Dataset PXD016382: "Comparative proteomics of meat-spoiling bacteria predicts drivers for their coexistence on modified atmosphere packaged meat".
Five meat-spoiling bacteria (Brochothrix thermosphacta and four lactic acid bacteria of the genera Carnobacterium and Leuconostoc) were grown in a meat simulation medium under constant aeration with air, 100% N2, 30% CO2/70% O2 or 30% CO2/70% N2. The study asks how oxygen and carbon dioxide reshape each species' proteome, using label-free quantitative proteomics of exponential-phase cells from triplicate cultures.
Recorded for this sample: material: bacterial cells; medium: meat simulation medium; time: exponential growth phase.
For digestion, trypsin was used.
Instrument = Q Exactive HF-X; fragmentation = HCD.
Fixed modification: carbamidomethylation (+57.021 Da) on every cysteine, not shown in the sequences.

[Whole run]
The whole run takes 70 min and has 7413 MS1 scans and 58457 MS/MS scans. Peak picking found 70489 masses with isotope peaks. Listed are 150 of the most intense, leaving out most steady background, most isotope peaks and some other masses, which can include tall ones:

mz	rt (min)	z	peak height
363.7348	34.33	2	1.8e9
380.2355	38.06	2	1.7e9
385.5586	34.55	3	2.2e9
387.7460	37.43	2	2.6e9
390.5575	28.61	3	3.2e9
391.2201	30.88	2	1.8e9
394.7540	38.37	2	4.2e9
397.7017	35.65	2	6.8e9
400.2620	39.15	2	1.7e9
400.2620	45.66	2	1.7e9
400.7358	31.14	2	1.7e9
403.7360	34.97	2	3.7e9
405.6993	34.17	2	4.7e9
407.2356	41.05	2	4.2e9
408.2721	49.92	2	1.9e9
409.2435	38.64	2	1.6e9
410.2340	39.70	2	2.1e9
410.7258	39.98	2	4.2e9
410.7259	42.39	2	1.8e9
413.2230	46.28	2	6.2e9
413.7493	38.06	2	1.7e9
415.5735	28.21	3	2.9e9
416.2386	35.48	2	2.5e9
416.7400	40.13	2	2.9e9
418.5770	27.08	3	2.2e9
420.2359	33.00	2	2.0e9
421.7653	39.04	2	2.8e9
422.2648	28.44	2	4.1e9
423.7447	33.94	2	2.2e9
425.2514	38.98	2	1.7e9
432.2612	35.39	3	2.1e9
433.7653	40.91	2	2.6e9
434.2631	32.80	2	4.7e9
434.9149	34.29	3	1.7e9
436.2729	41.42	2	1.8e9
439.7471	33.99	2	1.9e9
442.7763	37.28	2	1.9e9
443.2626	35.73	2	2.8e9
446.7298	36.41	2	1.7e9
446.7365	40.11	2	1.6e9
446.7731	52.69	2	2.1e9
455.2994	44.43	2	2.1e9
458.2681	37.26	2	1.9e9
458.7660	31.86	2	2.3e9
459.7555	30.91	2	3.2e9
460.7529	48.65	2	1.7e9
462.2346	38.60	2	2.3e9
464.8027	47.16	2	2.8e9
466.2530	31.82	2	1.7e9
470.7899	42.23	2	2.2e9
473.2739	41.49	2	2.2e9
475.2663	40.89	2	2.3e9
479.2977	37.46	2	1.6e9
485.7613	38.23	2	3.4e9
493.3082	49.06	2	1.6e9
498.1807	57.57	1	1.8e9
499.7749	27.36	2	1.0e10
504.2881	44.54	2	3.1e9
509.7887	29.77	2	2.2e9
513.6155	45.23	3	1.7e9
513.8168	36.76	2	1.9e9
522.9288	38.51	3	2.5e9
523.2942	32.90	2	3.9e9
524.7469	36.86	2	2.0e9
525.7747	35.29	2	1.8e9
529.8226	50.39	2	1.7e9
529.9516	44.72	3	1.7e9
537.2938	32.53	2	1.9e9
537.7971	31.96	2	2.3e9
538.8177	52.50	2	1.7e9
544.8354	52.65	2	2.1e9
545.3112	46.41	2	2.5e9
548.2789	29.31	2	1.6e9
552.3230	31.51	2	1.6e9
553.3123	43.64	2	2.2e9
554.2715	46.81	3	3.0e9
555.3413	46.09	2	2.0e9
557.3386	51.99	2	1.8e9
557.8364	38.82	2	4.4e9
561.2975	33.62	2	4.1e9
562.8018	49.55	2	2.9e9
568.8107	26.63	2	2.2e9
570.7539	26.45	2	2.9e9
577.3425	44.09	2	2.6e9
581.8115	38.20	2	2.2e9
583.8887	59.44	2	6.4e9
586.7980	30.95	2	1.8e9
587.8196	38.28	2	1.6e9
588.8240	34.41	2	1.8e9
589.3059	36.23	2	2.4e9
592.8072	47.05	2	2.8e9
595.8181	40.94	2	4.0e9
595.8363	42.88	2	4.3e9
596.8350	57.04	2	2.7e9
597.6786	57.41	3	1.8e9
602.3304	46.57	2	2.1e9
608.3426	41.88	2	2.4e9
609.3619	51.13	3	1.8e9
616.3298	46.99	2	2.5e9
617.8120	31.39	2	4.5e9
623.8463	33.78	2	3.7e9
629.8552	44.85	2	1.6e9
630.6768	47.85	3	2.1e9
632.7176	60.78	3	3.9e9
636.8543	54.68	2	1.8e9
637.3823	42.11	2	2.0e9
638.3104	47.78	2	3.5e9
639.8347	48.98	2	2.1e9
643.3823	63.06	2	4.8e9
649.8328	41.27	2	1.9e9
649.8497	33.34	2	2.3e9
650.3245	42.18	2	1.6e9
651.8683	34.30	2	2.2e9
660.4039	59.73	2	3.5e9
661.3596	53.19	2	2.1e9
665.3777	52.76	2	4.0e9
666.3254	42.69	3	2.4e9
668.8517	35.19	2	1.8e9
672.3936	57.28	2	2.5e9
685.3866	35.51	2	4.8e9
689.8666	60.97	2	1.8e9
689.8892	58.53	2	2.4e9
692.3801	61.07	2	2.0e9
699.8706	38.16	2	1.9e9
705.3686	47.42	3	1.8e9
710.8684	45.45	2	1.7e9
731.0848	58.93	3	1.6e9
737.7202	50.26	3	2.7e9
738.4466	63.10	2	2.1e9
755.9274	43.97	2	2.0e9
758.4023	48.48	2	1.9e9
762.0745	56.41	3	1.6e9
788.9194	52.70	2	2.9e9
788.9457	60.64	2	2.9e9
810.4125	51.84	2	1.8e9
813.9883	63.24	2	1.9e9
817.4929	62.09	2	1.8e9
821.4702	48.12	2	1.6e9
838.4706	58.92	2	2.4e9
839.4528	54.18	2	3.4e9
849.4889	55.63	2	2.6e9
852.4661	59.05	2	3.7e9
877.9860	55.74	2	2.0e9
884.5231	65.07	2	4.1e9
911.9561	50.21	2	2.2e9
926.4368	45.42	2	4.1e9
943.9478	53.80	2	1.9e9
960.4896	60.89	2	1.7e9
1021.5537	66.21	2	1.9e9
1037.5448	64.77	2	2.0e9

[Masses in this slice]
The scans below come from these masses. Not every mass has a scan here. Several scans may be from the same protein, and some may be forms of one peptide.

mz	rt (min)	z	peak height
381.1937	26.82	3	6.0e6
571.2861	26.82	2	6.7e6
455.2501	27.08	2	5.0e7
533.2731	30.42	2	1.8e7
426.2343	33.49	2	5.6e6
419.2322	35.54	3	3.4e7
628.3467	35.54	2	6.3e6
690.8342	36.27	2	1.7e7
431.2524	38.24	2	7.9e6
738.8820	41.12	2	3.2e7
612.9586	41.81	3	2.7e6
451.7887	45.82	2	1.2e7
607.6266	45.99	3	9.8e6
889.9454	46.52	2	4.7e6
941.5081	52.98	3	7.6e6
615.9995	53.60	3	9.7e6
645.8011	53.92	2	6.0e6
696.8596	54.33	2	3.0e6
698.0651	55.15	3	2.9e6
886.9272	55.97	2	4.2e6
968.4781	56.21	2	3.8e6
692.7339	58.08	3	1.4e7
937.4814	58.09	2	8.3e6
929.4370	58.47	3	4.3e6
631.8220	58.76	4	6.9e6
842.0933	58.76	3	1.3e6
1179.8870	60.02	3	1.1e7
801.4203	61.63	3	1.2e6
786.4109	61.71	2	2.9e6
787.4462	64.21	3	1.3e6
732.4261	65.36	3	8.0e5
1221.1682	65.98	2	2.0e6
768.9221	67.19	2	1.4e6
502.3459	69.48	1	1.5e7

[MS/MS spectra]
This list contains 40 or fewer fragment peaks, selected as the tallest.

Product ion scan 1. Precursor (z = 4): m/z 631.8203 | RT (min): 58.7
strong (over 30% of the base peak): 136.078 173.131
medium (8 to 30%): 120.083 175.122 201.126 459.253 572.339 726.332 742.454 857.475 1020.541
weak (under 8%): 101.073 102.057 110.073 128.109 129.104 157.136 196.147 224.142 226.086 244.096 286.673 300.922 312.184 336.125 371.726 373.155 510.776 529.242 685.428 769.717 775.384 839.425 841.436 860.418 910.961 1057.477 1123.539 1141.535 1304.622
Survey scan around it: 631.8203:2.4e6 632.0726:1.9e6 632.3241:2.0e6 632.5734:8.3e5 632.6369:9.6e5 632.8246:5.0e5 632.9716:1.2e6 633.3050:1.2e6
Interpreted peaks:
immonium E: 102.06
immonium H: 110.07
immonium F: 120.08
immonium Y: 136.08
a_2: 173.13
y_1: 175.12
b_2: 201.13
int(EN-H2O): 226.09
int(EN): 244.10
y_4^2: 286.67
y_2: 312.18
int(YDG): 336.13
y_6^2: 371.73
y_3: 459.25
y_8^2: 510.78
y_4: 572.34
y_5: 685.43
y_6: 742.45
y_19^3: 775.38
y_7: 857.48
y_15^2: 910.96
y_8: 1020.54
Putative IDs:
* TVENFLTHVENGYYDGLIFHR (confidence 0.90)

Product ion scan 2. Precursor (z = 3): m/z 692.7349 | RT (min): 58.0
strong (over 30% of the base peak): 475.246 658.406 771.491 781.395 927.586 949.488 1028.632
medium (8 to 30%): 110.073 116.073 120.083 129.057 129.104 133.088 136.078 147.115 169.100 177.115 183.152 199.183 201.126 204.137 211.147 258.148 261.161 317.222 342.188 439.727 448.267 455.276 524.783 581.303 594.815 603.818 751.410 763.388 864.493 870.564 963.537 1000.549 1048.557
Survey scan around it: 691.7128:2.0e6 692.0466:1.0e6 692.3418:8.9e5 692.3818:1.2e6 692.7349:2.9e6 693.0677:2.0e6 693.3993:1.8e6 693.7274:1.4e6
Interpreted peaks:
immonium H: 110.07
a_2: 129.10
y_1: 147.12
int(PA): 169.10
int(LP-CO): 183.15
int(VT): 201.13
y_2: 204.14
int(LP): 211.15
int(VTG): 258.15
y_3: 317.22
int(PIM): 342.19
b_9^2: 439.73
y_4: 448.27
int(LPIM): 455.28
b_10^2: 475.25
b_11^2: 524.78
b_13-H2O^2: 594.82
b_13^2: 603.82
y_6: 658.41
b_8-H2O: 763.39
y_7: 771.49
b_8: 781.40
y_8: 870.56
y_9: 927.59
b_10: 949.49
y_10: 1028.63
b_11: 1048.56
Putative IDs:
* VGHTGTLDPAVTGVLPIMIGK (confidence 0.99)

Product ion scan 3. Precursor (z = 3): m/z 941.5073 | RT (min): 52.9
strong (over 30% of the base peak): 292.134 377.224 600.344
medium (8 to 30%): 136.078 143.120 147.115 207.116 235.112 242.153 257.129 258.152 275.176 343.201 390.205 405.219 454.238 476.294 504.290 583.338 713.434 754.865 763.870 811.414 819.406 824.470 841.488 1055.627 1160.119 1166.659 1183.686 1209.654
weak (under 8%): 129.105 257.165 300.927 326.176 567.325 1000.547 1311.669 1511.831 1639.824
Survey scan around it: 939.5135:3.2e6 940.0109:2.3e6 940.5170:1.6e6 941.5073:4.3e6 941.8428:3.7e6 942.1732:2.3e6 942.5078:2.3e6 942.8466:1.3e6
Interpreted peaks:
y_1-H2O: 129.11
immonium Y: 136.08
y_1: 147.12
a_2: 207.12
b_2: 235.11
int(IQ): 242.15
y_2-H2O: 257.17
y_2-NH3: 258.15
y_2: 275.18
b_3: 292.13
int(PID): 326.18
int(TIQ): 343.20
a_4: 377.22
y_3: 390.21
b_4: 405.22
int(PIDQ): 454.24
a_5: 476.29
b_5: 504.29
y_10-H2O^2: 583.34
y_5: 600.34
y_6: 713.43
b_14-H2O^2: 754.87
b_14^2: 763.87
b_8: 811.41
y_7-NH3: 824.47
y_7: 841.49
y_9: 1055.63
y_20^2: 1160.12
y_10-NH3: 1166.66
y_10: 1183.69
y_21^2: 1209.65
b_15: 1639.82
Putative IDs:
* AYGIVSGYNKEENTIQLTQLPIDQK (confidence 0.99)

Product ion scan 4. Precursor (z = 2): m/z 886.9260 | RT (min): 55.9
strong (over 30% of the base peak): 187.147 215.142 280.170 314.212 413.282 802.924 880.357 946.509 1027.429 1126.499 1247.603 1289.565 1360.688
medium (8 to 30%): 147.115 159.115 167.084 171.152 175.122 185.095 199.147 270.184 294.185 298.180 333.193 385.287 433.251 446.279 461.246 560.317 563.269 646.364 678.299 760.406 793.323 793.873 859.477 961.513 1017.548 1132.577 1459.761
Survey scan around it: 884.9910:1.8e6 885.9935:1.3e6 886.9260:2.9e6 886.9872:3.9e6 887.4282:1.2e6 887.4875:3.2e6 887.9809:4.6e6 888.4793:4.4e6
Interpreted peaks:
a_2: 159.12
y_1: 175.12
int(PSI-H2O): 280.17
int(PSI): 298.18
int(PSIY): 461.25
int(PSIYV): 560.32
y_5: 563.27
y_6: 678.30
y_7: 793.32
y_14^2: 793.87
y_8: 880.36
y_9: 1027.43
y_10: 1126.50
y_11: 1289.57
Putative IDs:
* SVPSIYVFSDDMAGER (confidence 0.99)
Probable second peptide in the scan: TLVVIDDASVNAEISAR, charge 2, m/z 886.98; its peaks: b_2 215.14, b_3 314.21, y_3 333.19, b_4 413.28, y_4 446.28, y_6 646.36, y_7 760.41, y_8 859.48, y_9 946.51, y_10 1017.55, y_11 1132.58, y_12 1247.60, y_13 1360.69, y_14 1459.76

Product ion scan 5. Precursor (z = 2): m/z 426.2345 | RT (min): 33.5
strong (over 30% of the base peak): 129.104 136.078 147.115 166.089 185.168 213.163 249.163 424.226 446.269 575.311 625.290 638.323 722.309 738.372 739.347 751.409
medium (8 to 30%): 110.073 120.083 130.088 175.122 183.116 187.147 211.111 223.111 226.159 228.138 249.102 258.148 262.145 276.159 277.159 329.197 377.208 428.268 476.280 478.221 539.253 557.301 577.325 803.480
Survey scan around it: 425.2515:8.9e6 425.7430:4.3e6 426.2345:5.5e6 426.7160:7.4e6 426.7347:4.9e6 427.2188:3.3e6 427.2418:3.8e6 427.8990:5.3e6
Interpreted peaks:
y_1-H2O: 129.10
y_1-NH3: 130.09
immonium Y: 136.08
y_1: 147.12
a_2: 249.16
y_2-H2O: 258.15
y_2: 276.16
b_2: 277.16
y_4: 446.27
y_5-H2O: 557.30
y_5: 575.31
y_6: 738.37
Putative IDs:
* IYEGLEK (confidence 0.95)

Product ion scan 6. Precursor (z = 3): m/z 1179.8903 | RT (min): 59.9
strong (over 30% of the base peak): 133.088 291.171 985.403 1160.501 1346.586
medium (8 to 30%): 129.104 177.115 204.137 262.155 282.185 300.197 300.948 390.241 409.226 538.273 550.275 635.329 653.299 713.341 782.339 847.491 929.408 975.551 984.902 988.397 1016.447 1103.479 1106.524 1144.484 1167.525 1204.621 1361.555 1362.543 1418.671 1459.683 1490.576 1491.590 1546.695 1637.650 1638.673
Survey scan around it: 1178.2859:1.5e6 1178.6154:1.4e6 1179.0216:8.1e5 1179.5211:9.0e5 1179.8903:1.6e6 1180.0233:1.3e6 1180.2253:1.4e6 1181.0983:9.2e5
Interpreted peaks:
y_2: 262.16
y_3: 409.23
y_4: 538.27
y_5: 653.30
y_6: 782.34
b_7: 847.49
y_7: 929.41
b_8: 975.55
y_8: 1016.45
y_9: 1103.48
y_10: 1160.50
y_22^2: 1167.53
b_11: 1204.62
y_11: 1346.59
y_12: 1459.68
y_13: 1546.70
Putative IDs:
* VIKDFMLQGGDPTGTGMGGESIWGSSFEDEFSR (confidence 0.90)

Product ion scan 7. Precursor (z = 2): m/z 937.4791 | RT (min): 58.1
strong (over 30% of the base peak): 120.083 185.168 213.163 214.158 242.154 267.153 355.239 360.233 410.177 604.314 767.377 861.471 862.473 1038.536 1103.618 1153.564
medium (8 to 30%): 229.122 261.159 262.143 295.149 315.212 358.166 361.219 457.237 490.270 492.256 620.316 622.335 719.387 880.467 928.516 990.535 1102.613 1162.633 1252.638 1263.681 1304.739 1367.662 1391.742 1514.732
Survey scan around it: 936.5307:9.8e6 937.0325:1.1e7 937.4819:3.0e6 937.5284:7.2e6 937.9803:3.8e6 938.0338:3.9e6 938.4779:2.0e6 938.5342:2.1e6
Interpreted peaks:
immonium F: 120.08
a_2: 185.17
b_2: 213.16
y_2: 261.16
int(FF-CO): 267.15
int(FF): 295.15
b_3: 360.23
int(FFD): 410.18
y_4: 490.27
int(TLYN): 492.26
y_5: 604.31
b_5: 622.34
y_6: 767.38
y_7: 880.47
y_9: 1038.54
y_10: 1153.56
y_11: 1252.64
y_12: 1367.66
y_13: 1514.73
Putative IDs:
* IVFFDVDGTLYNTQNK (confidence 0.90)
Probable second peptide in the scan: LDEVLTVLQPQNIYAR, charge 2, m/z 936.53; its peaks: b_2 229.12, b_3 358.17, b_4 457.24, y_7 861.47, y_9 1102.61

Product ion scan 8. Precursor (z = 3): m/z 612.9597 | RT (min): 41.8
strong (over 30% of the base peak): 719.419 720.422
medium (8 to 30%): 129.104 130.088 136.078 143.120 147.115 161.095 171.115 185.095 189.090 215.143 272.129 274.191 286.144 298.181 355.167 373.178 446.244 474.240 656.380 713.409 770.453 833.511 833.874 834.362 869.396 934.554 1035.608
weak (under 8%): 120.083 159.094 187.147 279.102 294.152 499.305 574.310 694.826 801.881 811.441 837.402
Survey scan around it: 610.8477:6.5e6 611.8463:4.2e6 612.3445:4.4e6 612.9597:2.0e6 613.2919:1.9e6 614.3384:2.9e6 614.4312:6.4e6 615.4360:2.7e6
Interpreted peaks:
y_1-H2O: 129.10
y_1-NH3: 130.09
immonium Y: 136.08
a_2: 143.12
y_1: 147.12
b_2: 171.12
b_3: 286.14
y_2: 294.15
y_12^2: 694.83
y_14-CH4SO^2: 801.88
y_14^2: 833.87
y_15-CH4SO^2: 837.40
y_15^2: 869.40
Putative IDs:
* VADYITDHVDEDGIM(ox)K (confidence 0.90)

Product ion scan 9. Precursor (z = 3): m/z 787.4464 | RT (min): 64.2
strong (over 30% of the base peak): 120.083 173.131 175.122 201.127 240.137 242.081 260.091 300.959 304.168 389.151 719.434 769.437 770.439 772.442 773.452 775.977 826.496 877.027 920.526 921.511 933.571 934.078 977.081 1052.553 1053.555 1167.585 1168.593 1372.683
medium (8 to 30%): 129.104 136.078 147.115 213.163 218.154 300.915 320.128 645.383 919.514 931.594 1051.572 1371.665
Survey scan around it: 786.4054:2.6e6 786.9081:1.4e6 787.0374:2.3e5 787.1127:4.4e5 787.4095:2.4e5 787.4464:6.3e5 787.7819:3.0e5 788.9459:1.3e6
Interpreted peaks:
immonium F: 120.08
y_1-H2O: 129.10
y_1: 147.12
y_2-NH3: 201.13
y_2: 218.15
b_3-H2O: 242.08
b_3: 260.09
b_4-H2O: 389.15
y_14^2: 719.43
y_15^2: 775.98
y_16^2: 826.50
y_17^2: 877.03
y_9: 931.59
y_18^2: 933.57
y_18^2+i: 934.08
y_19^2: 977.08
Putative IDs:
* N(deam)GSFSLTTIGLQHATALTLTIAK with an M+1 precursor (confidence 0.90)

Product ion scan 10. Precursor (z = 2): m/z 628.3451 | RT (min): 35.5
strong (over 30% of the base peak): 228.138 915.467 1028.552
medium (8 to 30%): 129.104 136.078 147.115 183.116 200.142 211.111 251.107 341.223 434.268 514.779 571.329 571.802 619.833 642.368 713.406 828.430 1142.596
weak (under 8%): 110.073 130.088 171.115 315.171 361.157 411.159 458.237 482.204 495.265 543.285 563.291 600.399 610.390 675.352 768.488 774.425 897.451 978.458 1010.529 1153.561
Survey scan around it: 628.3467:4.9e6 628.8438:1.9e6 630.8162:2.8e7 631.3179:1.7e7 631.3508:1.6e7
Interpreted peaks:
immonium H: 110.07
y_1-H2O: 129.10
y_1-NH3: 130.09
y_1: 147.12
a_2: 200.14
b_2-NH3: 211.11
b_2: 228.14
int(NLS): 315.17
b_3: 341.22
y_4: 434.27
y_9^2: 458.24
y_10^2: 514.78
b_5: 543.29
y_11-NH3^2: 563.29
y_5: 571.33
y_11^2: 571.80
precursor-NH3^2: 619.83
y_6: 642.37
y_7: 713.41
y_8: 828.43
y_9-H2O: 897.45
y_9: 915.47
y_10: 1028.55
y_11: 1142.60
Putative IDs:
* INLSDAAHSTVK (confidence 0.99)

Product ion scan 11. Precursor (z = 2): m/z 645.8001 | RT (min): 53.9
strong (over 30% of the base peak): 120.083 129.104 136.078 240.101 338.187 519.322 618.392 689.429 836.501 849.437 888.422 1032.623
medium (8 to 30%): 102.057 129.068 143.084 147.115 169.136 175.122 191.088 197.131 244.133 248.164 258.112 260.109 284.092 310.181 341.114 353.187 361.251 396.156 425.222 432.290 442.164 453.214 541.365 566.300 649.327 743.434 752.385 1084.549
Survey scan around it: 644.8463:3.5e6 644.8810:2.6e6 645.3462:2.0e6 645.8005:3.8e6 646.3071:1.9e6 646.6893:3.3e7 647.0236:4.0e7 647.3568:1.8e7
Interpreted peaks:
a_1: 102.06
immonium Y: 136.08
y_1: 175.12
b_3: 284.09
y_2: 338.19
b_4: 341.11
y_6^2: 425.22
b_5: 442.16
y_3: 453.21
y_4: 566.30
y_5: 752.39
y_6: 849.44
Putative IDs:
* EN(-nh3)GGTPWLDYR (confidence 0.70)

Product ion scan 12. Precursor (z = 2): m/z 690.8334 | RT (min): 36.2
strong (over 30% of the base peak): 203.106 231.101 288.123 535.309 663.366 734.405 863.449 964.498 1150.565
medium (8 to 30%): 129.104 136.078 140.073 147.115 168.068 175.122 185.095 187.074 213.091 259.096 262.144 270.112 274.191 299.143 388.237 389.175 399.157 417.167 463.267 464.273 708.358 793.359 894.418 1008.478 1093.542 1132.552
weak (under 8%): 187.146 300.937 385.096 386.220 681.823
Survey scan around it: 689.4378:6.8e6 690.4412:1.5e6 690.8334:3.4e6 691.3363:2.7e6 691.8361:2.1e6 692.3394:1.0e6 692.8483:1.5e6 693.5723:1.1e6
Interpreted peaks:
y_1: 175.12
int(EG): 187.07
a_2: 203.11
b_2-H2O: 213.09
b_2: 231.10
b_3-H2O: 270.11
y_2: 274.19
b_3: 288.12
y_3: 388.24
a_4: 389.18
b_4-H2O: 399.16
b_4: 417.17
y_4: 535.31
y_5: 663.37
precursor-H2O^2: 681.82
y_6: 734.41
y_7: 863.45
y_8: 964.50
y_9: 1093.54
y_10-H2O: 1132.55
y_10: 1150.57
Putative IDs:
* TEGETEAQFNVR (confidence 0.99)

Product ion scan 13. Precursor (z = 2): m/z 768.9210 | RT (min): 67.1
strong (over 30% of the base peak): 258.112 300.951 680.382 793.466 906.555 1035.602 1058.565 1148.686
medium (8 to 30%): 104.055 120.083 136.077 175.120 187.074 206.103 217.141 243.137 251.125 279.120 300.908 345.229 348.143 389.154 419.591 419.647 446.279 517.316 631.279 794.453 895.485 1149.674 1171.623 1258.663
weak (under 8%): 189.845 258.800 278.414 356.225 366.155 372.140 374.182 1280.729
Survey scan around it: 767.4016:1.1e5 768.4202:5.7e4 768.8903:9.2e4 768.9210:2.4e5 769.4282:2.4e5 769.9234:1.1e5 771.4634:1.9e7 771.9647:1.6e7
Interpreted peaks:
immonium M: 104.06
immonium Y: 136.08
y_1: 175.12
b_2: 187.07
int(LE): 243.14
b_3: 258.11
y_3: 345.23
int(LEL): 356.23
int(MLE): 374.18
b_4: 389.15
y_4: 446.28
y_5: 517.32
b_6: 631.28
y_6: 680.38
y_7: 793.47
y_8: 906.56
y_9: 1035.60
y_10: 1148.69
Putative IDs:
* DAAMLELLYATGLR (confidence 0.99)

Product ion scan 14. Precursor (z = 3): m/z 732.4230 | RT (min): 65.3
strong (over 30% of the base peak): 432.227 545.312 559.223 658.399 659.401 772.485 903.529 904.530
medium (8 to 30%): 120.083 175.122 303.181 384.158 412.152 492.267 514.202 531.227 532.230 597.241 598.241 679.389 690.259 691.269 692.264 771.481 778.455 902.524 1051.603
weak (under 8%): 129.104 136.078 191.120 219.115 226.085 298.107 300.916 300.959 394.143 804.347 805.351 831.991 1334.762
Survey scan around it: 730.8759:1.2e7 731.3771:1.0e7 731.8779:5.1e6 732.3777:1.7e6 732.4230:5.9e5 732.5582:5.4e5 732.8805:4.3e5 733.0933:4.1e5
Interpreted peaks:
immonium F: 120.08
y_1-H2O: 129.10
a_2: 191.12
b_2: 219.12
y_7: 679.39
y_8: 778.46
y_16^2: 831.99
y_13: 1334.76
Putative IDs:
* FASNIISKPVNFVVGIFSGAK (confidence 0.85)

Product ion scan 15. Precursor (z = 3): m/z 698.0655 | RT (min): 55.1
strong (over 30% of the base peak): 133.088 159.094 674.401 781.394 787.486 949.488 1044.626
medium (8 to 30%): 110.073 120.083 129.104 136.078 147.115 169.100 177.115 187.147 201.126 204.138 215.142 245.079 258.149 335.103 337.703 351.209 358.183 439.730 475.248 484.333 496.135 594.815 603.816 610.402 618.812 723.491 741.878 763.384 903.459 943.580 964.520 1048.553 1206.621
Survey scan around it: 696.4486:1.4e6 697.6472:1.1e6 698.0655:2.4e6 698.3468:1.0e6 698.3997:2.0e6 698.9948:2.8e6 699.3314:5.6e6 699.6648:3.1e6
Relative to scan 2, this peptide measures about 15.99 Da heavier. Shared peaks include that scan's b_8, b_9^2, b_10, b_10^2, b_11, b_13^2, y_1 and y_2. Shifted by that mass: that scan's y_6 to 674.40, y_7 to 787.49, y_9 to 943.58, y_10 to 1044.63.
Interpreted peaks:
immonium H: 110.07
a_2: 129.10
y_1: 147.12
int(PA): 169.10
int(TL-CO): 187.15
int(VT): 201.13
y_2: 204.14
int(TL): 215.14
int(VTG): 258.15
y_6^2: 337.70
int(PIM(ox)): 358.18
b_9^2: 439.73
b_10^2: 475.25
b_13-H2O^2: 594.82
b_13^2: 603.82
y_6-CH4SO: 610.40
y_6: 674.40
y_7-CH4SO: 723.49
b_8-H2O: 763.38
b_8: 781.39
y_7: 787.49
y_9: 943.58
b_10: 949.49
y_10: 1044.63
b_11: 1048.55
b_13: 1206.62
Putative IDs:
* VGHTGTLDPAVTGVLPIM(ox)IGK (confidence 0.99)

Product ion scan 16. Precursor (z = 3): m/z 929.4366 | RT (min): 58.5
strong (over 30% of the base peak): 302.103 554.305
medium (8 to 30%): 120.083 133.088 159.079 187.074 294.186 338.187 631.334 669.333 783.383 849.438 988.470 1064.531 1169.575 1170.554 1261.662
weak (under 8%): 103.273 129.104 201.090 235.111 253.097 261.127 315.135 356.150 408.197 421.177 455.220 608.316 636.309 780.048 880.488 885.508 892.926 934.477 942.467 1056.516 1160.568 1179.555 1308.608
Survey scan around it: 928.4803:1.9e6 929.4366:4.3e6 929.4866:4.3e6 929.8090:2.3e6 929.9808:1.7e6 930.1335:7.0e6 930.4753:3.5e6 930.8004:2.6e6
Interpreted peaks:
immonium F: 120.08
a_2: 159.08
b_2: 187.07
b_3: 302.10
y_2: 338.19
int(PEE): 356.15
int(PEEV): 455.22
y_6: 849.44
y_15^2: 892.93
y_16^2: 942.47
y_18^2: 1056.52
y_9: 1064.53
y_20-H2O^2: 1160.57
y_20^2: 1169.58
y_10: 1179.56
y_11: 1308.61
Putative IDs:
* DADFPEEVVNAYKEN(deam)GGTPWLDYR (confidence 0.90)

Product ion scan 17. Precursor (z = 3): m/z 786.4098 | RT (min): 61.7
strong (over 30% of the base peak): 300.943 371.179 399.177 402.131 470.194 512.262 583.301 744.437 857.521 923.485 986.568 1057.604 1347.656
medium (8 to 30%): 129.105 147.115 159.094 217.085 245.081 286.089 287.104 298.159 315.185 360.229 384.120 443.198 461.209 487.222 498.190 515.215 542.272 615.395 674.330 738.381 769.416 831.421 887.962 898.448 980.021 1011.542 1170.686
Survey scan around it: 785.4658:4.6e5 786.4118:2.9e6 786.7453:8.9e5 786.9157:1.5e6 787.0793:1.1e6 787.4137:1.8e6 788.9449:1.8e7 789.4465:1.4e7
Interpreted peaks:
y_1-H2O: 129.11
y_1: 147.12
immonium W: 159.09
b_3: 286.09
a_4: 371.18
b_4: 399.18
b_5: 512.26
b_6: 583.30
y_12^2: 674.33
y_13^2: 738.38
y_14^2: 831.42
y_15^2: 887.96
y_16^2: 923.49
y_17^2: 980.02
y_12: 1347.66
Putative IDs:
* MN(-nh3)GILALWKPAGITSHDCVYK (confidence 0.35)

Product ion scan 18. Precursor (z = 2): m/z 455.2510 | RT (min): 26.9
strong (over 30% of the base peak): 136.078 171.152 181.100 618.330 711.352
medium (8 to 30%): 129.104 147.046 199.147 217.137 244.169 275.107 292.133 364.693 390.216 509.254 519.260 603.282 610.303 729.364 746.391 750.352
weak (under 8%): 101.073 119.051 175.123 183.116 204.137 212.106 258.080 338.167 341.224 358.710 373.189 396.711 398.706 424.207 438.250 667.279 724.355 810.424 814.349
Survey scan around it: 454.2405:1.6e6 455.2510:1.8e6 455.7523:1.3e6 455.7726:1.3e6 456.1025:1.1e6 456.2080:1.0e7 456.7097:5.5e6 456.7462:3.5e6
Interpreted peaks:
immonium Y: 136.08
a_2: 171.15
y_1: 175.12
b_2: 199.15
y_8-H2O^2: 396.71
y_5: 509.25
y_6: 610.30
y_7: 711.35
y_8: 810.42
Putative IDs:
* VVTTGYGGR (confidence 0.99)

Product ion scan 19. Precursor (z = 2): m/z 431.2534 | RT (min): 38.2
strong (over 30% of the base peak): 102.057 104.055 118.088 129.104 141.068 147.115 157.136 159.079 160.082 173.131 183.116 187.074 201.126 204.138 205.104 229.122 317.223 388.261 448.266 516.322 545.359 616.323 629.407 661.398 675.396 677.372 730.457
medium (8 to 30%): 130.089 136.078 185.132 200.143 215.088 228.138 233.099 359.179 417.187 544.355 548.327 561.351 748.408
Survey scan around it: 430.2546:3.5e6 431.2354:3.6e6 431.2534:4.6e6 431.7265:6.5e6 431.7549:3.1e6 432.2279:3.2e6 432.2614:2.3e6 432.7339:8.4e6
Interpreted peaks:
immonium M: 104.06
y_1-H2O: 129.10
y_1-NH3: 130.09
y_1: 147.12
a_2: 205.10
b_2-H2O: 215.09
b_2: 233.10
y_3: 317.22
y_4: 388.26
y_5: 516.32
y_6: 629.41
y_7: 730.46
Putative IDs:
* MTLQAGIK (confidence 0.99)

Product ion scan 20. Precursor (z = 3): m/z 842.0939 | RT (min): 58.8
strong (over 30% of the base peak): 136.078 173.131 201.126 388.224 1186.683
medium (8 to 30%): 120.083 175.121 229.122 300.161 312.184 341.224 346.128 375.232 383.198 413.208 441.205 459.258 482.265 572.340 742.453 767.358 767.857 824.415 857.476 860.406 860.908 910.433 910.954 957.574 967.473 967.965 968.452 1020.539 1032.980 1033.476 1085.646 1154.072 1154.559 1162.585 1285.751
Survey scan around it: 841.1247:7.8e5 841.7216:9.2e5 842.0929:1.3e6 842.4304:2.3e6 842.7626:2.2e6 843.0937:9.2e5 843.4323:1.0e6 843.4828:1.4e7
Same neutral mass as scan 1, at another charge and at about the same time. The peaks in common include that scan's y_1, y_2, y_3, y_4, y_6, y_7, y_8 and y_15^2.
Interpreted peaks:
immonium F: 120.08
immonium Y: 136.08
a_2: 173.13
y_1: 175.12
b_2: 201.13
int(VE): 229.12
y_2: 312.18
y_3: 459.26
y_4: 572.34
y_6: 742.45
y_7: 857.48
y_15^2: 910.95
b_17-H2O^2: 967.97
b_17-NH3^2: 968.45
y_8: 1020.54
y_19-NH3^2: 1154.07
y_19^2: 1162.59
Putative IDs:
* TVENFLTHVENGYYDGLIFHR (confidence 0.90)

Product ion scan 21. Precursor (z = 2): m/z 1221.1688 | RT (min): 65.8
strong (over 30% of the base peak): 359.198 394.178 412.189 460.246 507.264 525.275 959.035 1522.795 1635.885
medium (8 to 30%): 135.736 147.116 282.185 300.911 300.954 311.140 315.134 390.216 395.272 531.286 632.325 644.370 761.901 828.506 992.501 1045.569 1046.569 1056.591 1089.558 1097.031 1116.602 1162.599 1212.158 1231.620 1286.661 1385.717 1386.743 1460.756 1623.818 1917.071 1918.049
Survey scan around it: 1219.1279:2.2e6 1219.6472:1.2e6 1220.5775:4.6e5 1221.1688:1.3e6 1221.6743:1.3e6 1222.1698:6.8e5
Interpreted peaks:
y_1: 147.12
int(LPA): 282.19
b_3: 311.14
y_3: 359.20
b_4-H2O: 394.18
int(LPAI): 395.27
b_4: 412.19
y_4: 460.25
b_5-H2O: 507.26
b_5: 525.28
y_5: 531.29
y_6: 644.37
y_14^2: 761.90
y_18^2: 959.04
b_10: 1056.59
precursor-H2O^2: 1212.16
y_12: 1286.66
y_14: 1522.80
y_15: 1635.89
y_18: 1917.07
Putative IDs:
* (pyro)-QAQTLPAILHVDEVDALLATPDK (confidence 0.99)

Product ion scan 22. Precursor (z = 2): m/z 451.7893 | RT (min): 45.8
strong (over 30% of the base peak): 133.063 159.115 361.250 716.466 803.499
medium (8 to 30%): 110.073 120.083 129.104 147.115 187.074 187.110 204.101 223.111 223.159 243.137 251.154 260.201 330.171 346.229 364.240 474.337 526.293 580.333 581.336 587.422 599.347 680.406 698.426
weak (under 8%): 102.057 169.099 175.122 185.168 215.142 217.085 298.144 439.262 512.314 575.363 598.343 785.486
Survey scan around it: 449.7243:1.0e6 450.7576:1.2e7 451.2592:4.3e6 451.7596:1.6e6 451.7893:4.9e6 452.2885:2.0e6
Interpreted peaks:
immonium E: 102.06
y_1-H2O: 129.10
y_1: 147.12
a_2: 159.12
b_2-H2O: 169.10
b_2: 187.11
y_2: 260.20
b_3-H2O: 298.14
int(SEL): 330.17
y_3: 361.25
y_4: 474.34
y_5: 587.42
y_6: 716.47
y_7-H2O: 785.49
y_7: 803.50
Putative IDs:
* VSELITLK (confidence 0.99)

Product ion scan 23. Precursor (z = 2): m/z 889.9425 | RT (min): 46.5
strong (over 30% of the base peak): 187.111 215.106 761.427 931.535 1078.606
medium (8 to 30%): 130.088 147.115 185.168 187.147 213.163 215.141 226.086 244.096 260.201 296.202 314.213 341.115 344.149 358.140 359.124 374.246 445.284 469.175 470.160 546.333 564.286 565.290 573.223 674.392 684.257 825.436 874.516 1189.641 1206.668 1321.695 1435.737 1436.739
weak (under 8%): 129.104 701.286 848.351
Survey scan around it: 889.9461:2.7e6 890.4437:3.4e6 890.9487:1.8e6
Interpreted peaks:
y_1-H2O: 129.10
y_1-NH3: 130.09
y_1: 147.12
a_2: 187.11
b_2: 215.11
int(EN-H2O): 226.09
int(EN): 244.10
y_2: 260.20
int(END-H2O): 341.12
b_3: 344.15
int(NDQ): 358.14
int(END): 359.12
y_3: 374.25
y_4: 445.28
y_5: 546.33
b_5: 573.22
y_6: 674.39
b_6-NH3: 684.26
b_6: 701.29
y_7: 761.43
b_7: 848.35
y_8: 874.52
y_9: 931.54
y_10: 1078.61
y_11-NH3: 1189.64
y_11: 1206.67
y_12: 1321.70
y_13: 1435.74
y_13+i: 1436.74
Putative IDs:
* DVENDQFGLSQTANIK (confidence 0.99)

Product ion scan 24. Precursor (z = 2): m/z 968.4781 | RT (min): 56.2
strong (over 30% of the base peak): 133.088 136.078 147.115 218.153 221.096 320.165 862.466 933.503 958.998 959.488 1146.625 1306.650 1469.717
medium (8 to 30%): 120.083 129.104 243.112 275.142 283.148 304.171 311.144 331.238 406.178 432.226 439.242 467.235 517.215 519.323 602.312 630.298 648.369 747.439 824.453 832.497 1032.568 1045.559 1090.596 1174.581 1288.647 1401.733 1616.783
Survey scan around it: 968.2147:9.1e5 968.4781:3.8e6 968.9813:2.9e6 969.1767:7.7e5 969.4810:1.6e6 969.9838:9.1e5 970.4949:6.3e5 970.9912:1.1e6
Interpreted peaks:
immonium F: 120.08
y_1-H2O: 129.10
immonium Y: 136.08
y_1: 147.12
y_2: 218.15
b_2: 221.10
int(FY-CO): 283.15
int(GVF): 304.17
int(FY): 311.14
b_3: 320.17
y_3: 331.24
a_4: 439.24
b_4: 467.24
y_5: 519.32
b_5: 630.30
y_6: 648.37
y_7: 747.44
y_8: 862.47
y_9: 933.50
y_10: 1032.57
y_11: 1146.63
y_12-H2O: 1288.65
y_12: 1306.65
y_13: 1469.72
y_14: 1616.78
Putative IDs:
* YGVFYCNVADVESTIAK (confidence 0.99)

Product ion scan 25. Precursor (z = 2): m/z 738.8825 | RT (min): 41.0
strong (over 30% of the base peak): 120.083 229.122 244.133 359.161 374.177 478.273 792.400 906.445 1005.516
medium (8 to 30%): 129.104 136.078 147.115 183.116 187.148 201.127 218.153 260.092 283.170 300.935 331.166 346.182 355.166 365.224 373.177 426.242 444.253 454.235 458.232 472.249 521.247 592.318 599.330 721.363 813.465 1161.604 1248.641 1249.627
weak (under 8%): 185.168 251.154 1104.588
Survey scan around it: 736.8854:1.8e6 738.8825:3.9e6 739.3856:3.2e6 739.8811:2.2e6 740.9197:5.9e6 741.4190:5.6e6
Interpreted peaks:
immonium F: 120.08
y_1-H2O: 129.10
y_1: 147.12
a_2: 201.13
b_2: 229.12
int(SGV): 244.13
int(DSG): 260.09
b_4-H2O: 355.17
int(DSGV): 359.16
b_4: 373.18
a_5: 444.25
b_5-H2O: 454.24
b_5: 472.25
y_4: 478.27
y_5: 592.32
y_6: 721.36
y_7: 792.40
y_8: 906.45
y_9: 1005.52
y_10: 1104.59
y_11: 1161.60
y_12: 1248.64
Putative IDs:
* LDSGVVNAENPSFK (confidence 0.99)

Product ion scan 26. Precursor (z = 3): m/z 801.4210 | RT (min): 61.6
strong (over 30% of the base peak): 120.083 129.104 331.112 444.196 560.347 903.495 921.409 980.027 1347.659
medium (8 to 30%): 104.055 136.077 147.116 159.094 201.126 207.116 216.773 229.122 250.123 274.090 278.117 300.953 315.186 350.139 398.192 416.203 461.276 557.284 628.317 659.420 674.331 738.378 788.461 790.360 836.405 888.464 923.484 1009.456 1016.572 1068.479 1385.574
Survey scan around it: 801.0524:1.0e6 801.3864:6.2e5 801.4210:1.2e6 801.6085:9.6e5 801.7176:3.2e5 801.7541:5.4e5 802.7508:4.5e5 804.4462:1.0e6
Interpreted peaks:
immonium M: 104.06
y_1-H2O: 129.10
immonium Y: 136.08
y_1: 147.12
immonium W: 159.09
b_2: 274.09
int(WK): 315.19
b_3: 331.11
a_4: 416.20
b_4: 444.20
b_5: 557.28
b_6: 628.32
y_12^2: 674.33
y_13^2: 738.38
y_16^2: 923.48
y_17^2: 980.03
y_8: 1009.46
y_12: 1347.66
Putative IDs:
* (fo)-MNGILALWKPAGITSHDCVYK (confidence 0.40)

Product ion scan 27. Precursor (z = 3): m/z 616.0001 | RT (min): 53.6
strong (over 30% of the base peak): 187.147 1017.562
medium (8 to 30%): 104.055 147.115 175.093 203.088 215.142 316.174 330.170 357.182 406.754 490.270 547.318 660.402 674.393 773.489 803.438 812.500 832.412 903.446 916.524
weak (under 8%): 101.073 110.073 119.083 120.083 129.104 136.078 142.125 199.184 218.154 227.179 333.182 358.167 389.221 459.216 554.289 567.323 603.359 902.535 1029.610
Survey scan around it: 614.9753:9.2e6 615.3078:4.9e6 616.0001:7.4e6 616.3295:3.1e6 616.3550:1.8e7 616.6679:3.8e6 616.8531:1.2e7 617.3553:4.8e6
Interpreted peaks:
immonium Q: 101.07
immonium M: 104.06
immonium H: 110.07
immonium F: 120.08
y_1-H2O: 129.10
immonium Y: 136.08
y_1: 147.12
y_7^2: 406.75
y_7: 812.50
b_7: 832.41
b_8: 903.45
Putative IDs:
* YLHFAEAAMPEVQIVK (confidence 0.90)
Probable second peptide in the scan: TIDELITLDAK, charge 2, m/z 616.35; its peaks: b_2 215.14, y_2 218.15, b_3 330.17, y_3 333.18, b_4 459.22, y_5 547.32, y_6 660.40, y_7 773.49, y_8 902.54, y_9 1017.56

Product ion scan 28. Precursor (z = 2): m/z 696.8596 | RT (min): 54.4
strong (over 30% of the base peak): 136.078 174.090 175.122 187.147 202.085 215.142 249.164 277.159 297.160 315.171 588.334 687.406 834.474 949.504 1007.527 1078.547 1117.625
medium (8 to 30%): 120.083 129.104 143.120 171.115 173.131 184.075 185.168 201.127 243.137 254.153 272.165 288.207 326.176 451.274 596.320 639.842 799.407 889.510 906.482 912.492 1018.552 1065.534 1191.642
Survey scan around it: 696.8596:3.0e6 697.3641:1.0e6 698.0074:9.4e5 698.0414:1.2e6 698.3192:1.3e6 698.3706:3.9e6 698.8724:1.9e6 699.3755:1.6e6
Interpreted peaks:
immonium F: 120.08
immonium Y: 136.08
int(SI-CO): 173.13
a_2: 174.09
y_1: 175.12
b_2-H2O: 184.08
int(SI): 201.13
b_2: 202.09
int(IE-CO): 215.14
int(IE): 243.14
int(YI-CO): 249.16
int(YI): 277.16
y_2: 288.21
b_3-H2O: 297.16
b_3: 315.17
y_3: 451.27
y_4: 588.33
y_9^2: 596.32
y_10^2: 639.84
y_5: 687.41
y_6: 834.47
y_7: 949.50
y_8: 1078.55
y_9: 1191.64
Putative IDs:
* NSIEDFVHYIR (confidence 0.99)

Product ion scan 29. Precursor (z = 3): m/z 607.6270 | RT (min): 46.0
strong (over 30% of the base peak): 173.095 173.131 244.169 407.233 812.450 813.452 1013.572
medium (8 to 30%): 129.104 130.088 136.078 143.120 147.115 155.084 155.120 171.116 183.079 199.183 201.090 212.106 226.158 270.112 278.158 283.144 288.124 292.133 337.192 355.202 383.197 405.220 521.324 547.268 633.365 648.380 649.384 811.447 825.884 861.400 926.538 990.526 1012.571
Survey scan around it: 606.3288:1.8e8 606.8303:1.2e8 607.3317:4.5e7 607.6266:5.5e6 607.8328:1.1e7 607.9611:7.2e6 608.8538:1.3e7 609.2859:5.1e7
Relative to scan 8, this peptide measures about 16.00 Da lighter. Shared peaks include that scan's b_2 and y_1. Shifted by that mass, divided by the ion's charge: that scan's y_2 to 278.16, y_14^2 to 825.88, y_15^2 to 861.40.
Interpreted peaks:
y_1-H2O: 129.10
y_1-NH3: 130.09
immonium Y: 136.08
a_2: 143.12
y_1: 147.12
b_2: 171.12
y_2: 278.16
y_14^2: 825.88
y_15^2: 861.40
Putative IDs:
* VADYITDHVDEDGIMK (confidence 0.90)
Probable second peptide in the scan: EASIYQIYPK, charge 2, m/z 606.33; its peaks: b_2 201.09, y_2 244.17, b_3 288.12, y_3 407.23, y_5 648.38, y_6 811.45

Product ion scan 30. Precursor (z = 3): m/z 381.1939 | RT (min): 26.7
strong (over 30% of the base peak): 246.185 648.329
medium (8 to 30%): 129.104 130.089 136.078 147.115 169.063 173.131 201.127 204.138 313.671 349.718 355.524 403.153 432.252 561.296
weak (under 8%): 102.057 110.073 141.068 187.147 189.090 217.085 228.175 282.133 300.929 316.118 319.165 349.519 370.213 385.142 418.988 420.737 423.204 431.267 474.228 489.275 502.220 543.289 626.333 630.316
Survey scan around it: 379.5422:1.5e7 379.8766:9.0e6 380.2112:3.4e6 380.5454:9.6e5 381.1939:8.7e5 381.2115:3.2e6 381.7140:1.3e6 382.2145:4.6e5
Interpreted peaks:
a_1: 102.06
immonium H: 110.07
y_1-H2O: 129.10
y_1-NH3: 130.09
y_1: 147.12
b_2-H2O: 169.06
y_2: 204.14
y_6^2: 313.67
y_3: 319.17
y_7^2: 370.21
b_4-H2O: 385.14
b_4: 403.15
y_8^2: 420.74
int(HAVD): 423.20
y_5: 489.28
y_6: 626.33
Putative IDs:
* EGDTIHAVDGK (confidence 0.99)

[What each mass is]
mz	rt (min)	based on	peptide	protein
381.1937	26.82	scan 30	EGDTIHAVDGK	endopeptidase La (A0A1D2LHV6)
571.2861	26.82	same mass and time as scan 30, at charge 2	EGDTIHAVDGK	endopeptidase La (A0A1D2LHV6)
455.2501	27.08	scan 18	VVTTGYGGR	mreC
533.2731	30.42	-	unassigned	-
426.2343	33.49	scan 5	IYEGLEK	Thioredoxin (A0A1D2KTQ6)
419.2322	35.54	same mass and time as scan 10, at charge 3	INLSDAAHSTVK	truB
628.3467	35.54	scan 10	INLSDAAHSTVK	truB
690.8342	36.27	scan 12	TEGETEAQFNVR	endopeptidase La (A0A1D2LHV6)
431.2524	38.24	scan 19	MTLQAGIK	ripX
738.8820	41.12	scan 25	LDSGVVNAENPSFK	truB
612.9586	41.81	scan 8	VADYITDHVDEDGIM(ox)K	ykrA
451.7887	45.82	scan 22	VSELITLK	ripX
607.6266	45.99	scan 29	VADYITDHVDEDGIMK	ykrA
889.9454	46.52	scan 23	DVENDQFGLSQTANIK	mreC
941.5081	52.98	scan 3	AYGIVSGYNKEENTIQLTQLPIDQK	mreC
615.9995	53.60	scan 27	YLHFAEAAMPEVQIVK	Thioredoxin (A0A1D2KTQ6)
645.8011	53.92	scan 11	EN(-nh3)GGTPWLDYR (uncertain)	Peptidyl-prolyl cis-trans isomerase (A0A1D2LSK3), if the peptide is right
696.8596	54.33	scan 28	NSIEDFVHYIR	ripX
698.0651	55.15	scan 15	VGHTGTLDPAVTGVLPIM(ox)IGK	truB
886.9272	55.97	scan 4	SVPSIYVFSDDMAGER	Thioredoxin (A0A1D2KTQ6)
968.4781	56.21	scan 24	YGVFYCNVADVESTIAK	ylbG
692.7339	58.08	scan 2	VGHTGTLDPAVTGVLPIMIGK	truB
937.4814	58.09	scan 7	IVFFDVDGTLYNTQNK	ykrA
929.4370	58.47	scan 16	DADFPEEVVNAYKEN(deam)GGTPWLDYR	Peptidyl-prolyl cis-trans isomerase (A0A1D2LSK3)
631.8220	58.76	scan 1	TVENFLTHVENGYYDGLIFHR	Peptidyl-prolyl cis-trans isomerase (A0A1D2LSK3)
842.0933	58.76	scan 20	TVENFLTHVENGYYDGLIFHR	Peptidyl-prolyl cis-trans isomerase (A0A1D2LSK3)
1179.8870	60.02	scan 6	VIKDFMLQGGDPTGTGMGGESIWGSSFEDEFSR	Peptidyl-prolyl cis-trans isomerase (A0A1D2LSK3)
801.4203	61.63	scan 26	(fo)-MNGILALWKPAGITSHDCVYK (only a guess)	truB, if the peptide is right
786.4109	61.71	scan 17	MN(-nh3)GILALWKPAGITSHDCVYK (only a guess)	truB, if the peptide is right
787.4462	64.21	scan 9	N(deam)GSFSLTTIGLQHATALTLTIAK with an M+1 precursor	endopeptidase La (A0A1D2LHV6)
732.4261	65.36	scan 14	FASNIISKPVNFVVGIFSGAK	mreC
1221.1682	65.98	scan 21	(pyro)-QAQTLPAILHVDEVDALLATPDK	ripX
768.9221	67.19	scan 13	DAAMLELLYATGLR	ripX
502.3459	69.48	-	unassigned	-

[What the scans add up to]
- Scans 1, 6, 16 and 20: 3 peptides of Peptidyl-prolyl cis-trans isomerase (BTBSAS_220004, A0A1D2LSK3). These scans cover residues 38-91 and 132-155 of its 196 residues. Scan 11 may belong here too.
- Scans 2, 10, 15 and 25: 3 peptides of tRNA pseudouridine synthase B (truB, A0A2X0QRZ1). These scans cover residues 31-51, 153-166 and 242-253 of its 309 residues. Scans 17 and 26 may belong here too.
- Scans 3, 14, 18 and 23: 4 peptides of Cell shape-determining protein MreC (mreC, A0A1D2KDT8). These scans cover residues 47-67, 195-219, 226-234 and 246-261 of its 283 residues.
- Scans 4, 5 and 27: 3 peptides of Thioredoxin (CNY62_08200, A0A1D2KTQ6). These scans cover residues 37-52, 69-84 and 94-100 of its 103 residues.
- Scans 7, 8 and 29: 2 peptides of Cof-type HAD-IIB family hydrolase (ykrA, A0A1D2LTI8). These scans cover residues 4-19 and 233-248 of its 256 residues.
- Scans 9, 12 and 30: 3 peptides of endopeptidase La (BTBSAS_30090, A0A1D2LHV6). These scans cover residues 52-74, 89-100 and 148-158 of its 352 residues.
- Scans 13, 19, 21, 22 and 28: 5 peptides of Tyrosine recombinase XerD (ripX, A0A2X0PWZ1). These scans cover residues 5-15, 106-128, 136-157 and 232-239 of its 299 residues.